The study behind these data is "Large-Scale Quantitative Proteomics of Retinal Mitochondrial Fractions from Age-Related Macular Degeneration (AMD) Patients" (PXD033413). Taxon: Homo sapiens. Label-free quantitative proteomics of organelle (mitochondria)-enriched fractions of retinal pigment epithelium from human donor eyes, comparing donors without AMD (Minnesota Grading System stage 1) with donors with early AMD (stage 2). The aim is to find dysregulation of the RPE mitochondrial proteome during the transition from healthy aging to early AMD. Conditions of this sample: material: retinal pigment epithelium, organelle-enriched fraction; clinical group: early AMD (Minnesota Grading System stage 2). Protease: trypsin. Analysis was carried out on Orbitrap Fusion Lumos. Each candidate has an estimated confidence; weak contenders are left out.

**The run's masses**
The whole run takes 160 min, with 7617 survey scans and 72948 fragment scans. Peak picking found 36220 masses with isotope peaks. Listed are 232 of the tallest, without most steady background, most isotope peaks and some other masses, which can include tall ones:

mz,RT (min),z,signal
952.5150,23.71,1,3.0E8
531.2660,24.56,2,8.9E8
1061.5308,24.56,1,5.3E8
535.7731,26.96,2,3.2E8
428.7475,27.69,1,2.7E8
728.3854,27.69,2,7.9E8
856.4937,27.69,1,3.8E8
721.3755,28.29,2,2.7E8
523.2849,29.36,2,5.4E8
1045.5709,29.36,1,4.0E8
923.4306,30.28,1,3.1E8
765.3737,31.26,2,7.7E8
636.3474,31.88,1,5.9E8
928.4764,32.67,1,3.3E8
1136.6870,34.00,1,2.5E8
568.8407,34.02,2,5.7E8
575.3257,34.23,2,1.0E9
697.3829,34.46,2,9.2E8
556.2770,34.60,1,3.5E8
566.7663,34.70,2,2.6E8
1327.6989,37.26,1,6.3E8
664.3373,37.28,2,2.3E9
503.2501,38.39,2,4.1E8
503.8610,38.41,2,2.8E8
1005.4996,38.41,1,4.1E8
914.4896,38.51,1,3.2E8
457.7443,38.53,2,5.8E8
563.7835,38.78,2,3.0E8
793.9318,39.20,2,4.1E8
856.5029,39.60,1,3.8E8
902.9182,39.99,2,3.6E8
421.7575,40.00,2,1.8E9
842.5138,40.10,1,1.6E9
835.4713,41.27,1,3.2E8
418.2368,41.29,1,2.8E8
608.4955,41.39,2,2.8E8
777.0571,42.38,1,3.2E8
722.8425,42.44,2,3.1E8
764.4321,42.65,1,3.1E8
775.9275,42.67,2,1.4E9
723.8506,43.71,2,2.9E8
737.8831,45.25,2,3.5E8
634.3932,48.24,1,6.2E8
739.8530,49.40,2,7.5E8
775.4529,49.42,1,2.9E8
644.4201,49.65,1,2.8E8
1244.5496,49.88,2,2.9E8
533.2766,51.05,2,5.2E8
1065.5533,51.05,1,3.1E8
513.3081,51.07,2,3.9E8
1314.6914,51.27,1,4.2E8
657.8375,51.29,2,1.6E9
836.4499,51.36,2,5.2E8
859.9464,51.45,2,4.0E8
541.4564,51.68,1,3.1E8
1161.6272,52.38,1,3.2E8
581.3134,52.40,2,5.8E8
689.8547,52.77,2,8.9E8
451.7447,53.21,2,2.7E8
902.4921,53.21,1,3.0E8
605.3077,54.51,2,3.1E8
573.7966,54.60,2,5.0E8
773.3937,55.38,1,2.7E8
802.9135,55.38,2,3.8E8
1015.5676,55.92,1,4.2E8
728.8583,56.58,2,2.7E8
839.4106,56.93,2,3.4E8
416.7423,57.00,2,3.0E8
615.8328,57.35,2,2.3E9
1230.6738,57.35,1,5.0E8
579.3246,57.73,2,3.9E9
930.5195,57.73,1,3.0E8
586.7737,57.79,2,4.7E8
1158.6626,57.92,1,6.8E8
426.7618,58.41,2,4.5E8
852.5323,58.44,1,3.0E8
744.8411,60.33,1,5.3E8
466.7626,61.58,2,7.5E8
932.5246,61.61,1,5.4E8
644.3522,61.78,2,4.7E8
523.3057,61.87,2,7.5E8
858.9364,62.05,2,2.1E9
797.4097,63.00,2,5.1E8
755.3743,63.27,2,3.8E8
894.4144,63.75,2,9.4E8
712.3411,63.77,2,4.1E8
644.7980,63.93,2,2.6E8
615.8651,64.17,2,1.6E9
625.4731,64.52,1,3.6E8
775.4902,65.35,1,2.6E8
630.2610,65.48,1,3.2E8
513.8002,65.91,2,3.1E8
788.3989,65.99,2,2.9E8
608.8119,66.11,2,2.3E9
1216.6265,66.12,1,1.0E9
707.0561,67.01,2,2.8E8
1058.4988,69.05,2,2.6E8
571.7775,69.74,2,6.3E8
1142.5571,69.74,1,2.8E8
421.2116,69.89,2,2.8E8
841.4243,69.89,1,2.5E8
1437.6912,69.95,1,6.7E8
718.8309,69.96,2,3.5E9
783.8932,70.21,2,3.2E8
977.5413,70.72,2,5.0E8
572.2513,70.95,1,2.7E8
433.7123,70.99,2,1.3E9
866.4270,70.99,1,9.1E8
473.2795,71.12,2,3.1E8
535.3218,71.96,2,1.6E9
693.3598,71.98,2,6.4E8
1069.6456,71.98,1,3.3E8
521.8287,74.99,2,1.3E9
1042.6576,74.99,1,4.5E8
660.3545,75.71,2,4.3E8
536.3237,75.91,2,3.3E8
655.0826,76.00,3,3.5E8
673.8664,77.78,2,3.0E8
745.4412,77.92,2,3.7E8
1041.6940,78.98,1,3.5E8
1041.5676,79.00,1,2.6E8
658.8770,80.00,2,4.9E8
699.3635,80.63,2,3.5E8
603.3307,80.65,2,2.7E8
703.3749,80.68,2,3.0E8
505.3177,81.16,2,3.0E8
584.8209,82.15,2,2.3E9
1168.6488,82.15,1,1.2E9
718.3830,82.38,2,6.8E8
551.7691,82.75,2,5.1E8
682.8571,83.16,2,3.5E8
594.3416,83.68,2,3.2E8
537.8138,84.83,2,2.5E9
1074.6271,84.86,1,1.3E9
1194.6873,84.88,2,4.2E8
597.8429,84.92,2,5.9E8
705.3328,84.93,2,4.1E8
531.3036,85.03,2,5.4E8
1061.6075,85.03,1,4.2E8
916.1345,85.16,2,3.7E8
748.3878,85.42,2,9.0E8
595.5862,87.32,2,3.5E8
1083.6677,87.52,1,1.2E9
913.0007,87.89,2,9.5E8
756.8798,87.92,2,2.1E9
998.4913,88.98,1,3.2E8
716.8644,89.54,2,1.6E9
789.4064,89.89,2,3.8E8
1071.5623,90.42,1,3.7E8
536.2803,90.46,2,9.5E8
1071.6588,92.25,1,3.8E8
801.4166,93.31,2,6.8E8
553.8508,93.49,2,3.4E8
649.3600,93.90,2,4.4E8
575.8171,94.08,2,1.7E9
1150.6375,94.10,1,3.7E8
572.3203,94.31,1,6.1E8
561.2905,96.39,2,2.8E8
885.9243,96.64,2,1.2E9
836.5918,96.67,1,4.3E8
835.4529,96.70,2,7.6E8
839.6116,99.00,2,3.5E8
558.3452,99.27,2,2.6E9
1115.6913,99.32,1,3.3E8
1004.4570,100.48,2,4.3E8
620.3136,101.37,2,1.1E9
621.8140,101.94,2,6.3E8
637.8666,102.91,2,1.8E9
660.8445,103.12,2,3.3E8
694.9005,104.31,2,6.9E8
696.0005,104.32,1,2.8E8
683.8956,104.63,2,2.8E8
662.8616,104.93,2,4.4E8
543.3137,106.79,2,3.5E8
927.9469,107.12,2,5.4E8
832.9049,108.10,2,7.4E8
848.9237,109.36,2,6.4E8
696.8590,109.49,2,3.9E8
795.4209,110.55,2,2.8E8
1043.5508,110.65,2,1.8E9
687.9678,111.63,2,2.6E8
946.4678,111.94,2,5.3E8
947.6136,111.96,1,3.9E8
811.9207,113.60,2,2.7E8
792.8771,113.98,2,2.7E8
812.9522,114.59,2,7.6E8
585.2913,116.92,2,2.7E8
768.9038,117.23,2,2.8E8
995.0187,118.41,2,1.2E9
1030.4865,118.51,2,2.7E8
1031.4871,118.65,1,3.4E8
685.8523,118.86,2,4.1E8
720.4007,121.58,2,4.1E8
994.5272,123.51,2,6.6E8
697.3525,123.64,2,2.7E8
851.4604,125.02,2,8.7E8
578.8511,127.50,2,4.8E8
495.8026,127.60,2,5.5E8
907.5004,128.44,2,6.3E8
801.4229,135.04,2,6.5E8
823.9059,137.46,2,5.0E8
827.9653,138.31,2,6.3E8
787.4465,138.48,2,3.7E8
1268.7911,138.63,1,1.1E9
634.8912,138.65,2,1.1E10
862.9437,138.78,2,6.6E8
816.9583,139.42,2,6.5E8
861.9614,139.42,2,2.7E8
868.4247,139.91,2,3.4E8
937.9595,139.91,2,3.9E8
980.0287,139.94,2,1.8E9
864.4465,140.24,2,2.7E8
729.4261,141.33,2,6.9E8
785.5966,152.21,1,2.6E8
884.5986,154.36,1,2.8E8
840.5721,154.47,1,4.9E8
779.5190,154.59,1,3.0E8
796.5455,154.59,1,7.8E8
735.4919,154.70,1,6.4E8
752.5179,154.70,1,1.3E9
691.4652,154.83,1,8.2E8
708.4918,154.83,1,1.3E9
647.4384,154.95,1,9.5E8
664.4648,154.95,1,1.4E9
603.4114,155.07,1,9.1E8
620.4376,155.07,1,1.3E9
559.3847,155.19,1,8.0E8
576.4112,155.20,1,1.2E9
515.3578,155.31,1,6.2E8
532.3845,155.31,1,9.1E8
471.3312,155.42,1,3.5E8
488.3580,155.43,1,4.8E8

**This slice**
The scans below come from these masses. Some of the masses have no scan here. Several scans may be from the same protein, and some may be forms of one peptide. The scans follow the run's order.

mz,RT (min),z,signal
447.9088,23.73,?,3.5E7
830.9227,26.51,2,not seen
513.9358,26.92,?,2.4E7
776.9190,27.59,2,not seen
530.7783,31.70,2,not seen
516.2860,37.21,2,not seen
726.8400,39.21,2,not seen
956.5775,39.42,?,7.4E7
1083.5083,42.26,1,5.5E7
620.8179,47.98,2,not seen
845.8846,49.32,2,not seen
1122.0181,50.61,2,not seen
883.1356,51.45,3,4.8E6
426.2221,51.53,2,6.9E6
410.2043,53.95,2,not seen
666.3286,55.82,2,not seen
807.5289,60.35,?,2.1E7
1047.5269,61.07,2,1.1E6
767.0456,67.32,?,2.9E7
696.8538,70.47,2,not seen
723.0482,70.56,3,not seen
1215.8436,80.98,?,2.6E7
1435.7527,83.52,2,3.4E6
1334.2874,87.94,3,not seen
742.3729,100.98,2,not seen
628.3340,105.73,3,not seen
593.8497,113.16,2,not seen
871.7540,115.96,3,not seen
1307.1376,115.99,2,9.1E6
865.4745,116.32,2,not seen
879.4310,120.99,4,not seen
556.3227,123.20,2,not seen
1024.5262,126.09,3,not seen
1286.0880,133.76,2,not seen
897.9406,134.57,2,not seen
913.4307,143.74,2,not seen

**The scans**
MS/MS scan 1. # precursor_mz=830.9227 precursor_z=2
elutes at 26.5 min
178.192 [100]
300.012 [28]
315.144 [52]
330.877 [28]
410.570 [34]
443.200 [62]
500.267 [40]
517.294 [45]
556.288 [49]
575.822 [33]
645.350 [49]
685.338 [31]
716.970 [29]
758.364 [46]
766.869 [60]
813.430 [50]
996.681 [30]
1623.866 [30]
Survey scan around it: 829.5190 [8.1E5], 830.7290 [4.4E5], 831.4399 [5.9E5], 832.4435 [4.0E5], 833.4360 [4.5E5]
Peak labels:
y4	517.294
y5	645.350
b6	758.364
y4-NH3	500.267
Sequence: NEIC(cam)QLEKQLEQK as its M+1 isotope
P(correct): 0.35
Source protein: Centrosomal protein of 290 kDa (CEP290, O15078), if the peptide is right

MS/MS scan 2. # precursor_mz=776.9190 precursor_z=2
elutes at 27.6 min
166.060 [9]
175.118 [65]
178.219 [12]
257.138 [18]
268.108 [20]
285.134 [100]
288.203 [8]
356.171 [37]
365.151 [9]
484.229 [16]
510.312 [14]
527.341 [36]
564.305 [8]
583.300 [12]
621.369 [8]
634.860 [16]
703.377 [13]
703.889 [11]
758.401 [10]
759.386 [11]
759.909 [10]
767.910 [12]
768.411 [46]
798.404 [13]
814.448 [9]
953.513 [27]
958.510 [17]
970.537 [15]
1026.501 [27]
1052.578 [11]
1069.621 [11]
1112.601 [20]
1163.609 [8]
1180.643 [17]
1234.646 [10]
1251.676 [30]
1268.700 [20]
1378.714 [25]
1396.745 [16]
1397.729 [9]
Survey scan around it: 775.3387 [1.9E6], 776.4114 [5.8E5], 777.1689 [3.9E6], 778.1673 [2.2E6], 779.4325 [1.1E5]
Peak labels:
y1	175.118
y4	527.341
y8	970.537
y9	1069.621
y11	1268.700
y11^2	634.860
y12^2	703.377
b2	285.134
b3	356.171
b4	484.229
b5	583.300
b7	798.404
b9	1026.501
b12	1378.714
y4-NH3	510.312
y8-NH3	953.513
y9-NH3	1052.578
y10-NH3	1180.643
y11-NH3	1251.676
a2	257.138
p-H2O^2	767.910
p-NH3^2	768.411
Sequence: FHAQVSQVEPVRR
P(correct): 0.99
Source protein: Protein-cysteine N-palmitoyltransferase HHAT-like protein (HHATL, Q9HCP6)

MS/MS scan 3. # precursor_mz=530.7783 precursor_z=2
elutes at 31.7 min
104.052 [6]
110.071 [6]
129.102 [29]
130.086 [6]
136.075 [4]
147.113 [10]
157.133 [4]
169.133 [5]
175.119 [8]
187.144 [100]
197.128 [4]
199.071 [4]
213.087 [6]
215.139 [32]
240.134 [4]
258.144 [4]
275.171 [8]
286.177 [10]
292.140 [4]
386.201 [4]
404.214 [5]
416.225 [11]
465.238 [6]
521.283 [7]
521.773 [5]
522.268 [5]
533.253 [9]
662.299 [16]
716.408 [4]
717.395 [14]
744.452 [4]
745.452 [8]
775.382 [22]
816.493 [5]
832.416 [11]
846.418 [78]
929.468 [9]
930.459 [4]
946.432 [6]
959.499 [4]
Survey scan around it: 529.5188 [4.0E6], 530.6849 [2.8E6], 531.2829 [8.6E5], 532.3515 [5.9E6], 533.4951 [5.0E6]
Peak labels:
y1	147.113
y2	275.171
y3	404.214
y4	533.253
y5	662.299
y6	775.382
y7	846.418
y8	959.499
b2	215.139
b3	286.177
y1-H2O	129.102
y1-NH3	130.086
y2-NH3	258.144
y3-H2O	386.201
b2-H2O	197.128
a2	187.144
p-H2O^2	521.773
p-NH3^2	522.268
Sequence: TLALEEEQK
P(correct): 0.99
Source protein: Protein-cysteine N-palmitoyltransferase HHAT-like protein (HHATL, Q9HCP6)

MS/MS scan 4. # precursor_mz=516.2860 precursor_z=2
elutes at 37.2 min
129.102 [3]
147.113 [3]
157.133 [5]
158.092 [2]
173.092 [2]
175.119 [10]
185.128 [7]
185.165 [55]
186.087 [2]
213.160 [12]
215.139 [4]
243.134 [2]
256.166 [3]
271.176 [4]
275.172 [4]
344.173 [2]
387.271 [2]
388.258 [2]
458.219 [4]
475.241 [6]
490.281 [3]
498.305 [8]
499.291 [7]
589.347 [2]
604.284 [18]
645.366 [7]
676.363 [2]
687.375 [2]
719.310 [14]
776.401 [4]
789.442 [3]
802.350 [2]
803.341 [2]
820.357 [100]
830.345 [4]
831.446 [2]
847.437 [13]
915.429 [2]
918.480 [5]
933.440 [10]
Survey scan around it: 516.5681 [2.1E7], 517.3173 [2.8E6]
Peak labels:
y1	175.119
y5	645.366
y6	776.401
y7	847.437
y8	918.480
b2	185.128
b3	256.166
y1-NH3	158.092
y2-NH3	271.176
a2	157.133
Sequence: LAAMQTQLR
P(correct): 0.99
Source protein: Rab-interacting lysosomal protein (RILP, Q96NA2)
Another precursor seems to contribute: VITDENWR, 2+, precursor 516.76. Ions: b2 213.160, y3 475.241, y4 604.284, y5 719.310, y6 820.357, y7 933.440

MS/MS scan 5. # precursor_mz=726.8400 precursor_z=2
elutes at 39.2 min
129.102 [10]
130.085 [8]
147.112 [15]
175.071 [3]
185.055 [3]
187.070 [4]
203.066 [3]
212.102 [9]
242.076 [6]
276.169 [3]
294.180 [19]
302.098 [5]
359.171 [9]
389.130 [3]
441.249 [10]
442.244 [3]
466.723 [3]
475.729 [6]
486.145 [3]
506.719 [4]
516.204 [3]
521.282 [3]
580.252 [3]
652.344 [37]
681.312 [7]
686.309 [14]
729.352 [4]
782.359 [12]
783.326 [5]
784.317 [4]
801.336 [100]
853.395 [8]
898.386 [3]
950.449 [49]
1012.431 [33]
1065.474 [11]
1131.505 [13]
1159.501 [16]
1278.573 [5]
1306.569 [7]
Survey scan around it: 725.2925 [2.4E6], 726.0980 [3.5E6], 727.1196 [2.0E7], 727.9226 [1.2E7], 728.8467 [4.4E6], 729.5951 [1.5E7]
Peak labels:
y1	147.112
y2	294.180
y3	441.249
y5	652.344
b4	442.244
b6	686.309
b7	801.336
b8	898.386
b9	1012.431
b9^2	506.719
b10	1159.501
b10^2	580.252
b11	1306.569
y1-H2O	129.102
y1-NH3	130.085
y2-H2O	276.169
b7-H2O	783.326
b7-NH3	784.317
a10	1131.505
a11	1278.573
internal AD	187.070
internal PN	212.102
internal PNF	359.171
internal DRED	516.204
Sequence: VADREDDPNFFK
P(correct): 0.99
Source protein: Glutamate dehydrogenase 1, mitochondrial (GLUD1, P00367) (or a close relative)

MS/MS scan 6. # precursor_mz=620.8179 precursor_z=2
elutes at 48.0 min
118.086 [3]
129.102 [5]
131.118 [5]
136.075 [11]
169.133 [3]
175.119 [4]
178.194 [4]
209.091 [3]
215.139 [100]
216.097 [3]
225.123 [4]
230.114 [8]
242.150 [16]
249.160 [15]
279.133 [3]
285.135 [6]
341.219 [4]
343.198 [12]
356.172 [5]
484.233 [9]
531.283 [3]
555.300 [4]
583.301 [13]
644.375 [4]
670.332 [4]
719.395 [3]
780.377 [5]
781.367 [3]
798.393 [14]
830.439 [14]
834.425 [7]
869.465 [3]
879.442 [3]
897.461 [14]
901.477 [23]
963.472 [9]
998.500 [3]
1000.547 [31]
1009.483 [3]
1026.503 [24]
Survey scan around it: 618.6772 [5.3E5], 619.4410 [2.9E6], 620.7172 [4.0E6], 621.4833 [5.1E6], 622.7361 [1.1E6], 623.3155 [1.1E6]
Relative to scan 2, the neutral mass is about 312.20 Da lighter. The peaks in common include that scan's b2, b3, b4, b5, b7 and b9. Moved by the same mass: scan 2's y4 to 215.139 (y2 here).
Peak labels:
y1	118.086
y2	215.139
b2	285.135
b3	356.172
b4	484.233
b5	583.301
b6	670.332
b7	798.393
b8	897.461
b9	1026.503
b7-H2O	780.377
b7-NH3	781.367
b8-H2O	879.442
b9-NH3	1009.483
a8	869.465
internal SQ	216.097
Sequence: FHAQVSQVEPV
P(correct): 0.99
Source protein: Protein-cysteine N-palmitoyltransferase HHAT-like protein (HHATL, Q9HCP6)

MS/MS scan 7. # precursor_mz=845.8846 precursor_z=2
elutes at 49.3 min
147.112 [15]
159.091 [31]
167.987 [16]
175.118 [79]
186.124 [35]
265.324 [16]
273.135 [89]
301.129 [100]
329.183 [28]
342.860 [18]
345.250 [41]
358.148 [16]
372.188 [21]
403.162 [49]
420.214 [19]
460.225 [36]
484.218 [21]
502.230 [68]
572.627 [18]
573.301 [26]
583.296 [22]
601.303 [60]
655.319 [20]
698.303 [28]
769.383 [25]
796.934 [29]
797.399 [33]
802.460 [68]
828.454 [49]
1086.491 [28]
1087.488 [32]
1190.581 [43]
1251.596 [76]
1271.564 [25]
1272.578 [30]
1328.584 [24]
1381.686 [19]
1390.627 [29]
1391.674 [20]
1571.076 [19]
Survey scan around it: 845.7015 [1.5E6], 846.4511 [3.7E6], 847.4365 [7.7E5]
Peak labels:
y4	420.214
y14	1390.627
b2	301.129
b3	358.148
b6	698.303
b10	1086.491
b12	1271.564
b13	1328.584
a2	273.135
internal AGKD	372.188
imm. W	159.091
b10 13C	1087.488
b12 13C	1272.578
Sequence: HYGPGWVSMANAGKDT
P(correct): 0.85
Source protein: Peptidyl-prolyl cis-trans isomerase B (PPIB, P23284)

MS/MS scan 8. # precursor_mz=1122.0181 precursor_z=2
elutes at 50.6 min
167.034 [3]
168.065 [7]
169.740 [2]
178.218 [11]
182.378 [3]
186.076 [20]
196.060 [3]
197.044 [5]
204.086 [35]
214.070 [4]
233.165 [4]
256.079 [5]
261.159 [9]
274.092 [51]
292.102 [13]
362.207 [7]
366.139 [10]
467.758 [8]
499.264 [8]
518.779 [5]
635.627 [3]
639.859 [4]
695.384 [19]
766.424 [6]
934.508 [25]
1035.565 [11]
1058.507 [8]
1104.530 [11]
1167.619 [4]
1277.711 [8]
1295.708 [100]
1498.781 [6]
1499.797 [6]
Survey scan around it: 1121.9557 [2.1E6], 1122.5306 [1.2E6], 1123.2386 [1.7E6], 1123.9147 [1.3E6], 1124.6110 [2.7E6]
Peak labels:
y4	499.264
y6	695.384
y7	766.424
b2	261.159
b3	362.207
b9	934.508
b9^2	467.758
b10	1035.565
a2	233.165
ox HexNAc-2H2O	168.065
ox HexNAc-H2O	186.076
ox HexNAc	204.086
ox NeuAc-H2O	274.092
ox NeuAc	292.102
ox HexHexNAc	366.139
Y0	1295.708
Y1	1498.781
Y1 13C	1499.797
Sequence: IFTPAAPVHTNK, carrying O-linked sugar of composition HexNAc1Hex1NeuAc2 (+947.323 Da) at an undetermined site
P(correct): 0.90
Source protein: Putative divalent cation/proton antiporter TMEM165 (TMEM165, Q9HC07)

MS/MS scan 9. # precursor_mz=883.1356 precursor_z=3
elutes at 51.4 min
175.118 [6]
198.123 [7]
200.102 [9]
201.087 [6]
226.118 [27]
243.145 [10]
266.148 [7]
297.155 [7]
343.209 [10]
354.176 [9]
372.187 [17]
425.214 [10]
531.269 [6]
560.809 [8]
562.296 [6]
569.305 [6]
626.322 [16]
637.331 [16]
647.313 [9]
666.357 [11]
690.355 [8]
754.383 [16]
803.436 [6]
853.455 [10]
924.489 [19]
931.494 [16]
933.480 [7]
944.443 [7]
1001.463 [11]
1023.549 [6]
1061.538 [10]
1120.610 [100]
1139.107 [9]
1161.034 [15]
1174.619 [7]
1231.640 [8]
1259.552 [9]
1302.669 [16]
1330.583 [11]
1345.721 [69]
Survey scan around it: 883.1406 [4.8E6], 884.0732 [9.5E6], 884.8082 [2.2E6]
Peak labels:
y1	175.118
y3	343.209
y5	569.305
y6	626.322
y7	754.383
y8	853.455
y9	924.489
y10	1023.549
y11	1120.610
y11^2	560.809
y13	1345.721
b2	243.145
b3	372.187
b6	637.331
b9	933.480
b10	1061.538
b10^2	531.269
b11	1174.619
b12	1302.669
y12-NH3	1231.640
b2-NH3	226.118
b3-H2O	354.176
internal AQ	200.102
internal PPA	266.148
internal PAQ	297.155
internal PAQQ	425.214
internal PPAPAQ	562.296
internal PAQQLQ	666.357
Sequence: NKEPPAPAQQLQPQPVAVQGPEPAR
P(correct): 0.99
Source protein: Putative divalent cation/proton antiporter TMEM165 (TMEM165, Q9HC07)

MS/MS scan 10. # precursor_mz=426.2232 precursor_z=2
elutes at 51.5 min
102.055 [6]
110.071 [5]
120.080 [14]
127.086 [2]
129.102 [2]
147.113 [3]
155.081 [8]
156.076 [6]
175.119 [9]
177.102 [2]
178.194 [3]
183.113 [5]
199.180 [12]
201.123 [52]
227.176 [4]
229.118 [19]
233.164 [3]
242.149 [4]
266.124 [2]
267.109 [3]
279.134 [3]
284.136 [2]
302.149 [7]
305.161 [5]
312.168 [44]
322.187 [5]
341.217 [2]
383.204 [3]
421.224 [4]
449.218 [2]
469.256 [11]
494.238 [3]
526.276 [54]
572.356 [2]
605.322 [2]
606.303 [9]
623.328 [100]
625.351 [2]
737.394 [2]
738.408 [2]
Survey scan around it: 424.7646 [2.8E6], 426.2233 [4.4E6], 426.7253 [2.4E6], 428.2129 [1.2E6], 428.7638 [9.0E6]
Peak labels:
y1	175.119
y4	526.276
y5	623.328
y5^2	312.168
b2	229.118
y5-NH3	606.303
a1	102.055
a2	201.123
internal PFFG	449.218
imm. F	120.080
Sequence: EVPFFGR
P(correct): 0.65
Other candidates: EVPFGFR (confidence 0.05)
These differ by one swap of neighbours.
Source protein: Prokineticin-2 (PROK2, Q9HC23), if the peptide is right

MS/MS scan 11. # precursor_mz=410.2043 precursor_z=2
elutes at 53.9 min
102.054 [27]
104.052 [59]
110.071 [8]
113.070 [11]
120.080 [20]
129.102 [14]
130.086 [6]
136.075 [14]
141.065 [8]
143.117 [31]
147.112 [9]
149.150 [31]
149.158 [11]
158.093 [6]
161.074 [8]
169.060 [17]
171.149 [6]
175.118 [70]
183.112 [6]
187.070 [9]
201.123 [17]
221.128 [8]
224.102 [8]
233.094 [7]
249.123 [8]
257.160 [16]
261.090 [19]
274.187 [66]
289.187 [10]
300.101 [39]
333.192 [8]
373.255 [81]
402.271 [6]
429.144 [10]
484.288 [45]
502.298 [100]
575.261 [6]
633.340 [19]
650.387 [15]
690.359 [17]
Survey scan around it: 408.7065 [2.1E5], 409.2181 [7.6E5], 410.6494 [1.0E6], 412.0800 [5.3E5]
Peak labels:
y1	175.118
y2	274.187
y3	373.255
y4	502.298
y5	633.340
y6	690.359
b2	187.070
y1-NH3	158.093
y2-NH3	257.160
y4-H2O	484.288
b2-H2O	169.060
b3-H2O	300.101
b4-H2O	429.144
a1	102.054
internal ME-CO	233.094
internal ME	261.090
imm. M	104.052
Sequence: EGMEVVR
P(correct): 0.99
Source protein: Peptidyl-prolyl cis-trans isomerase B (PPIB, P23284)

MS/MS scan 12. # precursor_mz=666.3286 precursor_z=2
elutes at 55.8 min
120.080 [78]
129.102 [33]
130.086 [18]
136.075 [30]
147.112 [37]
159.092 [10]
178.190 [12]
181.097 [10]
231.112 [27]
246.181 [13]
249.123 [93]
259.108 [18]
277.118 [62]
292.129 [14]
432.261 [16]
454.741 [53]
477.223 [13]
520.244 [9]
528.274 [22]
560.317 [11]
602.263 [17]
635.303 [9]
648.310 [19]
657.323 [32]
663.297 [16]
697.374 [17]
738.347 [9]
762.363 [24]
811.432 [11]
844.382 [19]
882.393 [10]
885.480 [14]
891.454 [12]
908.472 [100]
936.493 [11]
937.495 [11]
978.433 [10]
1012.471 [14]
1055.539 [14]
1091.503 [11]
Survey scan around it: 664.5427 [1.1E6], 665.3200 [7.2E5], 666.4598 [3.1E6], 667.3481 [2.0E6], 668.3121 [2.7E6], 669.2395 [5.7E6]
Peak labels:
y1	147.112
y2	246.181
y3	432.261
y4	560.317
y5	697.374
y7	908.472
y7^2	454.741
y8	1055.539
y8^2	528.274
b2	277.118
y1-H2O	129.102
y1-NH3	130.086
y7-NH3	891.454
b2-H2O	259.108
b7-H2O	882.393
a2	249.123
p-H2O^2	657.323
internal PNHQ	477.223
internal PNHQW	663.297
internal PNHQWV	762.363
imm. F	120.080
imm. W	159.092
Sequence: EFFPNHQWVK
P(correct): 0.99
Source protein: Tyrosine-protein phosphatase non-receptor type 1 (PTPN1, P18031)

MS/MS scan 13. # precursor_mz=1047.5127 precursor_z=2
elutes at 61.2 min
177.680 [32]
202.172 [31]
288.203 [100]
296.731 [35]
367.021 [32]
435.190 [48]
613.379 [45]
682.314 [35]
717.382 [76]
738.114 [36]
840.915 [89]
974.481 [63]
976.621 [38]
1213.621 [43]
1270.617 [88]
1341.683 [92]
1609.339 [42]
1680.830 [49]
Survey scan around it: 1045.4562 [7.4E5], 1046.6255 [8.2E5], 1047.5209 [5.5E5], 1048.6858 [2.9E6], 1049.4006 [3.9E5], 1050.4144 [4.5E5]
Peak labels:
y2	288.203
y7	717.382
y10	974.481
y13	1213.621
y14	1270.617
y15	1341.683
y20	1680.830
y20^2	840.915
b9	682.314
Sequence: GLGGEPGGGAAGPAAAADGGTVDLR
P(correct): 0.90
Source protein: Golgi-resident adenosine 3',5'-bisphosphate 3'-phosphatase (BPNT2, Q9NX62)

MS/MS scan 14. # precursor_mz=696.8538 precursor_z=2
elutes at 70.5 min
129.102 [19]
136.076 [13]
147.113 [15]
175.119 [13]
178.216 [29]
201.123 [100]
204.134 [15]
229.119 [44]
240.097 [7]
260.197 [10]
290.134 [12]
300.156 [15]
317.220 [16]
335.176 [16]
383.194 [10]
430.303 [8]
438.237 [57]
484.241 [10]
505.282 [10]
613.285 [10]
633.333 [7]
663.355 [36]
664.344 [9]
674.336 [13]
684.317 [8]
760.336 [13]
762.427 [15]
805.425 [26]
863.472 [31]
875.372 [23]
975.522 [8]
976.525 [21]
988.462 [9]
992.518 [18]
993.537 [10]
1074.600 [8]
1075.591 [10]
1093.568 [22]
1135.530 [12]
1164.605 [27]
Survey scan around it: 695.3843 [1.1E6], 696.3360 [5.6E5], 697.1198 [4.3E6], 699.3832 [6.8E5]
Peak labels:
y1	147.113
y2	204.134
y3	335.176
y5	505.282
y7	663.355
y8	762.427
y9	863.472
y10	992.518
y11	1093.568
y12	1164.605
b2	229.119
b3	300.156
y1-H2O	129.102
b4-H2O	383.194
b6-H2O	613.285
a2	201.123
Sequence: DIATETVGTGIMGK
P(correct): 0.99
Source protein: Inositol polyphosphate 5-phosphatase OCRL (OCRL, Q01968)

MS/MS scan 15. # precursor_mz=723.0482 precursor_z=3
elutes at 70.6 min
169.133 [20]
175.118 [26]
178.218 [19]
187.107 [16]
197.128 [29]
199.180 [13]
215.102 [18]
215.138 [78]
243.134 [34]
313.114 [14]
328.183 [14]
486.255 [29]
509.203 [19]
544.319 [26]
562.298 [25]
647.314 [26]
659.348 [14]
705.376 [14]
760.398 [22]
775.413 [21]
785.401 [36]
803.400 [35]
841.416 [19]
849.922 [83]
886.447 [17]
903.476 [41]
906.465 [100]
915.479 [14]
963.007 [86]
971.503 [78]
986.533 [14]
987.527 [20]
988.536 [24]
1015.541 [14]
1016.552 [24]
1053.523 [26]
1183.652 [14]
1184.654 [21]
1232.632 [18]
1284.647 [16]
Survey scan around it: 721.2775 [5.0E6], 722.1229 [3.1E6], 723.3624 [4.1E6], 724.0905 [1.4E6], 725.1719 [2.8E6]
Peak labels:
y1	175.118
y5	544.319
y6	659.348
y7	760.398
y12	1284.647
y14^2	785.401
y15^2	849.922
y16^2	906.465
y17^2	963.007
b2	243.134
y15-NH3^2	841.416
a2	215.138
internal DV-CO	187.107
internal DV	215.102
Sequence: EIIIEERPGQELTDVNGVR
P(correct): 0.99
Source protein: Methylthioribose-1-phosphate isomerase (MRI1, Q9BV20)

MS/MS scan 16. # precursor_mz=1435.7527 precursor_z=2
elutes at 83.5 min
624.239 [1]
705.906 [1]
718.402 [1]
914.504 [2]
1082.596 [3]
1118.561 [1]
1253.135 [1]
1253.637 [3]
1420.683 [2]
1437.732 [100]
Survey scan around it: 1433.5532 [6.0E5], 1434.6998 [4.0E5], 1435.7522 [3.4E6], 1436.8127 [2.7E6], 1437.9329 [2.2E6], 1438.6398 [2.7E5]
Peak labels: none made
Sequence: unknown

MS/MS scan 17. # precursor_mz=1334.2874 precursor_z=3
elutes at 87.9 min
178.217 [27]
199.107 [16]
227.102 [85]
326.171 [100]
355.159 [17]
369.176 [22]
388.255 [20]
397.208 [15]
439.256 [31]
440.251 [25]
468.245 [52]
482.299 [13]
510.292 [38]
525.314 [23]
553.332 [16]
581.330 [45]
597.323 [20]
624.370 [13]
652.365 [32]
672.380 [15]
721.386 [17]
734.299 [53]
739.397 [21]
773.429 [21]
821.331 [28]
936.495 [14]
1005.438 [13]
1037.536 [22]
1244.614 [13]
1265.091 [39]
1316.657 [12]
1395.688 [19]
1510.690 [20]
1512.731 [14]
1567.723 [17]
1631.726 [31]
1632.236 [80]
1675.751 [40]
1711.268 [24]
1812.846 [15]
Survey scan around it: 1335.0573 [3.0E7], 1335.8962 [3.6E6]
Peak labels:
y4	388.255
y5	525.314
y6	672.380
y7	773.429
y8	936.495
y9	1037.536
y12	1395.688
y14	1567.723
y17	1812.846
y25^2	1265.091
y31^2	1631.726
b4	369.176
b5	468.245
b6	581.330
b7	652.365
b8	739.397
b8-H2O	721.386
a5	440.251
a6	553.332
a7	624.370
internal PEV	326.171
internal PEQ	355.159
internal APEV	397.208
internal PEVL	439.256
internal PEVLA	510.292
internal PEVLAS	597.323
internal PEQYTD	734.299
y31^2 13C	1632.236
Sequence: AAPEVLASPEQYTDPSSSAVSTTGSGDTEQTYTFHGALK
P(correct): 0.90
Source protein: Transmembrane protein 72 (TMEM72, A0PK05)

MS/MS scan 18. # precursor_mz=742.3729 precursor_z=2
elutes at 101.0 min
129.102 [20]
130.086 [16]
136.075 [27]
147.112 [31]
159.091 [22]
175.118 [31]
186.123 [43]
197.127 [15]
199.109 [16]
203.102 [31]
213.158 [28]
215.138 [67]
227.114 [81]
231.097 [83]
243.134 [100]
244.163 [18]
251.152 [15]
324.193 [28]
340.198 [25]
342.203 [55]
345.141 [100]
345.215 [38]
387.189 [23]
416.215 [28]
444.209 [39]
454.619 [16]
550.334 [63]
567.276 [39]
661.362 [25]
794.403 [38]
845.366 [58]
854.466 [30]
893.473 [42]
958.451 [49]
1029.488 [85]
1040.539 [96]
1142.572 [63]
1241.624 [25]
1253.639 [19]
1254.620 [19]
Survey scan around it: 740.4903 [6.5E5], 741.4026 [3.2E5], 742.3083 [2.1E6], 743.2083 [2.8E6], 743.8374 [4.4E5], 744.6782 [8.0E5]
Peak labels: none made
Sequence: not identified
Part of the spectrum fits: ELVLALYDYQEK, 2+, precursor 742.39. Ions: y1 147.112, b2 243.134, b3 342.203, y4 567.276, y6 845.366, y7 958.451, y8 1029.488, y9 1142.572

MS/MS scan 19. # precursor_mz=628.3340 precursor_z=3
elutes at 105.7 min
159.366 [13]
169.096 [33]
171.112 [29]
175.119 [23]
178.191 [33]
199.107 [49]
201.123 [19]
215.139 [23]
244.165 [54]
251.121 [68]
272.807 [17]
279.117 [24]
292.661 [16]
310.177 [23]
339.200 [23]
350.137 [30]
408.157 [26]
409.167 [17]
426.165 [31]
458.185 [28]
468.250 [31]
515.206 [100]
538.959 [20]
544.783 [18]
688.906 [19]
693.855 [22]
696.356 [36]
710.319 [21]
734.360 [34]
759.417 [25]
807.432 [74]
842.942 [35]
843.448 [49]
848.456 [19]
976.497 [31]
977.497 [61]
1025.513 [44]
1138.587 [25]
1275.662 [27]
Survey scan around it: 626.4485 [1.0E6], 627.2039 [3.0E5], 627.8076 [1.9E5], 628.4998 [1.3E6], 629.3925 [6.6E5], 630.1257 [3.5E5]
Peak labels:
y2	310.177
y4	468.250
y6	696.356
y9	1025.513
y10	1138.587
y11	1275.662
y14^2	807.432
y15^2	842.942
b2	199.107
y12-NH3^2	693.855
a2	171.112
internal PLQ	339.200
y15^2 13C	843.448
Sequence: TPAPLQHLDTLLDGTYK
P(correct): 0.99
Source protein: Protein PTHB1 (BBS9, Q3SYG4)

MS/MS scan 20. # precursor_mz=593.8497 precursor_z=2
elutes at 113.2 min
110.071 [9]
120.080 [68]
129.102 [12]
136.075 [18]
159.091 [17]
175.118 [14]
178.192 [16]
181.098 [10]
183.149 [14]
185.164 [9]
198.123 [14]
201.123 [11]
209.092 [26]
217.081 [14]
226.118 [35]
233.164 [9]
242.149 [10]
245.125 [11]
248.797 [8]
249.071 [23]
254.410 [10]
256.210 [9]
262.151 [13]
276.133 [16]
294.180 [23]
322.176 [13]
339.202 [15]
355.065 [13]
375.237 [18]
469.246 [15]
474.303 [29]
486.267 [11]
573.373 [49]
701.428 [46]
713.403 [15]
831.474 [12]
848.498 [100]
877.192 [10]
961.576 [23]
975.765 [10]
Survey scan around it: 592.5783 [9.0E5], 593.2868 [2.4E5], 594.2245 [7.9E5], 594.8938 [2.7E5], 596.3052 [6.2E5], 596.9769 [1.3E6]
Peak labels:
y1	175.118
y3	375.237
y6	701.428
y7	848.498
b3	242.149
b4	339.202
b5	486.267
y7-NH3	831.474
imm. F	120.080
Sequence: GALPFTPKSIR
P(correct): 0.95
Source protein: Signal-induced proliferation-associated 1-like protein 2 (SIPA1L2, Q9P2F8)

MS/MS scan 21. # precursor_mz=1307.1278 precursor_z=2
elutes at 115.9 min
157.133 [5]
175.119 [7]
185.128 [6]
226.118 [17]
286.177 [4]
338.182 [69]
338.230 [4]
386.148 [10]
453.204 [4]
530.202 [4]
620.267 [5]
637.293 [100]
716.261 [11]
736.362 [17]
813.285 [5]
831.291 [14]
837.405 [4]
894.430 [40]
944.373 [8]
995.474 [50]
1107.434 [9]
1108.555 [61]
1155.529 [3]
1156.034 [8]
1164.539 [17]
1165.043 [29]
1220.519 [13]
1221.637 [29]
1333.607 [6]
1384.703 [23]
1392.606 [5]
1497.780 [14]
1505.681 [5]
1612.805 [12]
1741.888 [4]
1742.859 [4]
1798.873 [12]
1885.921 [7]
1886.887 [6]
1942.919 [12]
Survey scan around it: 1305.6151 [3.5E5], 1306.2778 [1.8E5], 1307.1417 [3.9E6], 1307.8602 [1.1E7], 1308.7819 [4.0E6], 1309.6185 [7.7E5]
Peak labels:
y1	175.119
y2	338.182
y3	453.204
y5	637.293
y6	736.362
y7	837.405
y8	894.430
y9	995.474
y10	1108.555
y11	1221.637
y12	1384.703
y13	1497.780
y14	1612.805
y15	1741.888
y16	1798.873
y17	1885.921
y18	1942.919
y21^2	1164.539
b2	185.128
b3	286.177
b13	1392.606
b14	1505.681
y5-NH3	620.267
y21-H2O^2	1155.529
y21-NH3^2	1156.034
a2	157.133
internal PQ	226.118
internal PQC(cam)	386.148
internal PQC(cam)GS	530.202
y21^2 13C	1165.043
Sequence: ALTPQC(cam)GSGEDLYILTGTVPSDYR
P(correct): 0.99
Source protein: Endonuclease domain-containing 1 protein (ENDOD1, O94919)

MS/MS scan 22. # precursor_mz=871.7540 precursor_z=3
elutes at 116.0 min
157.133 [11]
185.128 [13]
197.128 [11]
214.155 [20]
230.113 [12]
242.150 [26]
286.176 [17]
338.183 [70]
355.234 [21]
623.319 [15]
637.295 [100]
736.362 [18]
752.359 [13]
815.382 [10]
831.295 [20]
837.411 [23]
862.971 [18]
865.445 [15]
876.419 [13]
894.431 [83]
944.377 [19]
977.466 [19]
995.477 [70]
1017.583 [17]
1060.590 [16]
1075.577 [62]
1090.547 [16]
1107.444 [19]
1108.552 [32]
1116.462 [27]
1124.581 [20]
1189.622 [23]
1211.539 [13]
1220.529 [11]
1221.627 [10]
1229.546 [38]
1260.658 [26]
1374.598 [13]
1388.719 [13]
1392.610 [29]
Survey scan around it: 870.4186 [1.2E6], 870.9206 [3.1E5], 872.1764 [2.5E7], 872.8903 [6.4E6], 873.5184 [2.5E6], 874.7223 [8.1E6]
Same neutral mass as scan 21, at another charge and at about the same time. The peaks in common include that scan's b3, b13, y2, y5, y6, y7, y8 and y9.
Peak labels:
y2	338.183
y5	637.295
y6	736.362
y7	837.411
y8	894.431
y9	995.477
b2	185.128
b3	286.176
b11	1116.462
b12	1229.546
b13	1392.610
y8-H2O	876.419
y9-H2O	977.466
y10-H2O	1090.547
b12-H2O	1211.539
b13-H2O	1374.598
a2	157.133
internal VP	197.128
Sequence: ALTPQC(cam)GSGEDLYILTGTVPSDYR
P(correct): 0.99
Source protein: Endonuclease domain-containing 1 protein (ENDOD1, O94919)
Another precursor seems to contribute: QLLQANPILESFGNAK, 2+, precursor 871.97. Ions: b2 242.150, b3 355.234, y6 623.319, y7 752.359, y8 865.445, y10 1075.577, y11 1189.622, y12 1260.658, y13 1388.719

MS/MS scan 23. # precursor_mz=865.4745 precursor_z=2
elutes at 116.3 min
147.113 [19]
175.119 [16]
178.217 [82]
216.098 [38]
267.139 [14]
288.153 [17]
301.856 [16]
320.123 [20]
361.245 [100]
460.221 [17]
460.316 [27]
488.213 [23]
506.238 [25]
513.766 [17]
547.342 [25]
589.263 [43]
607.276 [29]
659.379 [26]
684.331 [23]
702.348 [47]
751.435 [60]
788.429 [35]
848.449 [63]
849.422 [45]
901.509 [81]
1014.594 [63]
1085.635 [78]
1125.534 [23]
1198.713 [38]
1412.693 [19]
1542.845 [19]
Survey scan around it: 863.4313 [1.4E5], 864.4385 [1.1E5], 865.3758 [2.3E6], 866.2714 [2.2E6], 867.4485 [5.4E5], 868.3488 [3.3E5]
Peak labels:
y1	175.119
y7	659.379
y8	788.429
y9	901.509
y10	1014.594
y11	1085.635
y12	1198.713
b2	216.098
Sequence: SQTNTLAIIESGGGILR
P(correct): 0.99
Source protein: Adenomatous polyposis coli protein (APC, P25054)

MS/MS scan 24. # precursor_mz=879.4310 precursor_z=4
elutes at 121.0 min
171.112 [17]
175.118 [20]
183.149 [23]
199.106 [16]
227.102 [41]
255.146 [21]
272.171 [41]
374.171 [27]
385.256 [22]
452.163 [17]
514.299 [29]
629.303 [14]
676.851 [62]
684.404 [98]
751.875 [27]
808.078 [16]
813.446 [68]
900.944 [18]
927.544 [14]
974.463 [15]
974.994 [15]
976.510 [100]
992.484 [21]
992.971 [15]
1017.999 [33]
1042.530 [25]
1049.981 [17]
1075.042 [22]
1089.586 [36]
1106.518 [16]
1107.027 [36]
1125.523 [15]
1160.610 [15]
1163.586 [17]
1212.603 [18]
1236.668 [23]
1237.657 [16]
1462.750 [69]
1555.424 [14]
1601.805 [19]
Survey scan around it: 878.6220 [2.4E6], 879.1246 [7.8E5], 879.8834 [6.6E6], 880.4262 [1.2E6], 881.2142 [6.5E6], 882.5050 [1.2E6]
Peak labels:
y1	175.118
y2	272.171
y3	385.256
y4	514.299
y6	684.404
y7	813.446
y8	976.510
y9	1089.586
y10	1236.668
y12	1462.750
b2	171.112
b15^2	751.875
b16	1601.805
y2-NH3	255.146
internal PE-CO	199.106
internal PE	227.102
internal PEF	374.171
internal YC(cam)Q	452.163
Sequence: VASTTATALKEEDGQVYC(cam)QPEFLYEGLELPR
P(correct): 0.90
Source protein: Beta,beta-carotene 15,15'-dioxygenase (BCO1, Q9HAY6)

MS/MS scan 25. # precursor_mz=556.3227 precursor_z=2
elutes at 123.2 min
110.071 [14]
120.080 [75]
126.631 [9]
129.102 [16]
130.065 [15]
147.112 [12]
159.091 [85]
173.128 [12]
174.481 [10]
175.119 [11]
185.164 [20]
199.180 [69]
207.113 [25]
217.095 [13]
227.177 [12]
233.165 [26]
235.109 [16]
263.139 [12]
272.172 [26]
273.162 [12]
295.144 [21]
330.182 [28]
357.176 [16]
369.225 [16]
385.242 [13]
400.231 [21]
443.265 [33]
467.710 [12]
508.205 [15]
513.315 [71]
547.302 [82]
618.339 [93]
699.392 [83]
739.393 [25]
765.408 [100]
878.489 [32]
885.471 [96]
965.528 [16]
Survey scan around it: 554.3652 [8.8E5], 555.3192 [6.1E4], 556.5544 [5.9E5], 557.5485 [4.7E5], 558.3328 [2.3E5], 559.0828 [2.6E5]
Peak labels:
y1	175.119
y2	272.172
y3	400.231
y4	513.315
y5	699.392
y6	885.471
b2	227.177
a2	199.180
imm. W	159.091
Sequence: LLWWLQPR
P(correct): 0.99
Source protein: Metallophosphoesterase 1 (MPPE1, Q53F39)

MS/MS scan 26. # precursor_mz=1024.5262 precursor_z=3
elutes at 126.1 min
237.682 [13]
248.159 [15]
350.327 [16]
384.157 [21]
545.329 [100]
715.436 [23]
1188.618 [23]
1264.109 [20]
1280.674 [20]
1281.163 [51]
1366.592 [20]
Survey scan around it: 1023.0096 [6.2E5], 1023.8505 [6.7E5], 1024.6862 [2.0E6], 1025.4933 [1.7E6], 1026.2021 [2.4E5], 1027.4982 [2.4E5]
Peak labels:
y2	248.159
y5	545.329
y7	715.436
y23^2	1188.618
y25^2	1280.674
b3	384.157
b13	1366.592
b24^2	1264.109
Sequence: YGYKPSPPN(deam)GC(cam)GSPLFGVHLNIGIPSLTK
P(correct): 0.65
Other candidates: YGYKPSPPNGC(cam)GSPLFGVHLN(deam)IGIPSLTK (confidence 0.05)
Same sequence; the site is what is uncertain.
Source protein: Group XIIA secretory phospholipase A2 (PLA2G12A, Q9BZM1), if the peptide is right

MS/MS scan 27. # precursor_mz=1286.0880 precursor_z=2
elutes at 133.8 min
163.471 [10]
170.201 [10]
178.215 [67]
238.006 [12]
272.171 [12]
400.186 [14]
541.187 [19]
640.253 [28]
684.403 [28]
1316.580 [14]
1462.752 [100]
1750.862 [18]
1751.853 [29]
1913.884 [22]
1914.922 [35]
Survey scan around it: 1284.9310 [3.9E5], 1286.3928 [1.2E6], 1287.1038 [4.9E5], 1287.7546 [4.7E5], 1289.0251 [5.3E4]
Against scan 24, the neutral mass is about 943.53 Da lighter. Shared peaks include scan 24's y2, y6 and y12.
Peak labels:
y2	272.171
y6	684.403
y12	1462.752
y14	1750.862
y15	1913.884
b5-H2O	541.187
b6-H2O	640.253
y14 13C	1751.853
Sequence: EEDGQVYC(cam)QPEFLYEGLELPR
P(correct): 0.90
Source protein: Beta,beta-carotene 15,15'-dioxygenase (BCO1, Q9HAY6)

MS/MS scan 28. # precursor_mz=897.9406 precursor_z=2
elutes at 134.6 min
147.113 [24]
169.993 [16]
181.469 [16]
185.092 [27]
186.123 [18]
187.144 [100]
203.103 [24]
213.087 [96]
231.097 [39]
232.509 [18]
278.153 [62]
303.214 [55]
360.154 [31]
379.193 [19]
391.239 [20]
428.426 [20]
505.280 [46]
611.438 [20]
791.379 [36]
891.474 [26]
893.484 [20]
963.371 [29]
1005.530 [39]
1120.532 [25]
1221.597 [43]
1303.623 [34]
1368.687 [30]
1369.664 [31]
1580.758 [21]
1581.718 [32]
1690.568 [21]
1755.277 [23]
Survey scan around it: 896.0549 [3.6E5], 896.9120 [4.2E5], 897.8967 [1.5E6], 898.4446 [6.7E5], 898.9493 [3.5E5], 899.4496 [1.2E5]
Peak labels:
y1	147.113
y2	278.153
y3	391.239
y4	505.280
y7	891.474
y8	1005.530
y9	1120.532
y10	1221.597
y11	1368.687
y13	1580.758
a2	187.144
internal PD-CO	185.092
internal PD	213.087
internal PDF	360.154
Sequence: TIPDFTDNC(cam)LINIMK
P(correct): 0.99
Source protein: Beta,beta-carotene 15,15'-dioxygenase (BCO1, Q9HAY6)

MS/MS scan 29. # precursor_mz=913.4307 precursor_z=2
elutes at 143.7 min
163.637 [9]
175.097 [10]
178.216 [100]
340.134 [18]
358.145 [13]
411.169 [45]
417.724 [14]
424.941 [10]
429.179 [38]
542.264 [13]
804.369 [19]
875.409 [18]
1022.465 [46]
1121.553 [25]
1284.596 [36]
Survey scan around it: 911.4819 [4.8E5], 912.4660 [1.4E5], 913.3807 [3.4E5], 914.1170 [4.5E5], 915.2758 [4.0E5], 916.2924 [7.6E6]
Peak labels:
y6	804.369
y7	875.409
y8	1022.465
y9	1121.553
y10	1284.596
b3	358.145
b4	429.179
b5	542.264
b3-H2O	340.134
b4-H2O	411.169
Sequence: C(pyrocam)ITALYVFAETHFDR
P(correct): 0.70
Source protein: Protein-cysteine N-palmitoyltransferase HHAT-like protein (HHATL, Q9HCP6), if the peptide is right

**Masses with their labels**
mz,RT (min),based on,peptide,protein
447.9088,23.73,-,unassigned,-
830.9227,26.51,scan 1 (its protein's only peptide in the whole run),NEIC(cam)QLEKQLEQK as its M+1 isotope (only a guess),"CEP290, if the peptide is right (rests on one peptide)"
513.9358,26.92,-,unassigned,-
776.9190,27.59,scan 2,FHAQVSQVEPVRR,HHATL
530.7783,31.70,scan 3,TLALEEEQK,HHATL
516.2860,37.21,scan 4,LAAMQTQLR,RILP
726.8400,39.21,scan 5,VADREDDPNFFK,GLUD1 (or a close relative)
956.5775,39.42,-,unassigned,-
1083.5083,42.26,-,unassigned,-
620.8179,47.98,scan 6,FHAQVSQVEPV,HHATL
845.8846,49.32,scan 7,HYGPGWVSMANAGKDT,PPIB
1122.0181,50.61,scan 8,"IFTPAAPVHTNK, carrying O-linked sugar of composition HexNAc1Hex1NeuAc2 (+947.323 Da) at an undetermined site",TMEM165
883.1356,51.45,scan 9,NKEPPAPAQQLQPQPVAVQGPEPAR,TMEM165
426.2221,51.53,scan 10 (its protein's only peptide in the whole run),EVPFFGR (uncertain),"PROK2, if the peptide is right (rests on one peptide)"
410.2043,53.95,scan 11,EGMEVVR,PPIB
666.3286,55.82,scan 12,EFFPNHQWVK,PTPN1
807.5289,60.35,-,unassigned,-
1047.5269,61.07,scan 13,GLGGEPGGGAAGPAAAADGGTVDLR,BPNT2
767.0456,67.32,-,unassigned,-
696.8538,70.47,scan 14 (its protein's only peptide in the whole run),DIATETVGTGIMGK,OCRL (rests on one peptide)
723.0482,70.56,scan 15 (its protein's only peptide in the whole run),EIIIEERPGQELTDVNGVR,MRI1 (rests on one peptide)
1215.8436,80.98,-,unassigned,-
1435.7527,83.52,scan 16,unassigned,-
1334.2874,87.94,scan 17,AAPEVLASPEQYTDPSSSAVSTTGSGDTEQTYTFHGALK,TMEM72
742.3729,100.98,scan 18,unassigned,-
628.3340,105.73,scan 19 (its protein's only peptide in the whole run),TPAPLQHLDTLLDGTYK,BBS9 (rests on one peptide)
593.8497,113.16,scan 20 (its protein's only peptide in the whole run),GALPFTPKSIR,SIPA1L2 (rests on one peptide)
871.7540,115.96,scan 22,ALTPQC(cam)GSGEDLYILTGTVPSDYR,ENDOD1
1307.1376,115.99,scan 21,ALTPQC(cam)GSGEDLYILTGTVPSDYR,ENDOD1
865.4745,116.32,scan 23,SQTNTLAIIESGGGILR,APC
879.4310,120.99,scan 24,VASTTATALKEEDGQVYC(cam)QPEFLYEGLELPR,BCO1
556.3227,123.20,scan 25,LLWWLQPR,MPPE1
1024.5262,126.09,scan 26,YGYKPSPPN(deam)GC(cam)GSPLFGVHLNIGIPSLTK (uncertain),"PLA2G12A, if the peptide is right"
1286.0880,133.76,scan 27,EEDGQVYC(cam)QPEFLYEGLELPR,BCO1
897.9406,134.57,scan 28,TIPDFTDNC(cam)LINIMK,BCO1
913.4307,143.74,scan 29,C(pyrocam)ITALYVFAETHFDR (uncertain),"HHATL, if the peptide is right"

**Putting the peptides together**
- Scans 2, 3 and 6: 3 peptides of Protein-cysteine N-palmitoyltransferase HHAT-like protein (HHATL, Q9HCP6). These scans cover residues 228-240 and 489-497 of its 504 residues. Scan 29 may belong here too.
- Scans 7 and 11: 2 peptides of Peptidyl-prolyl cis-trans isomerase B (PPIB, P23284). These scans cover residues 132-147 and 174-180 of its 216 residues.
- Scans 8 and 9: 2 peptides of Putative divalent cation/proton antiporter TMEM165 (TMEM165, Q9HC07). These scans cover residues 43-67 and 71-82 of its 324 residues.
- Scans 24, 27 and 28: 3 peptides of Beta,beta-carotene 15,15'-dioxygenase (BCO1, Q9HAY6). These scans cover residues 116-130 and 378-408 of its 547 residues.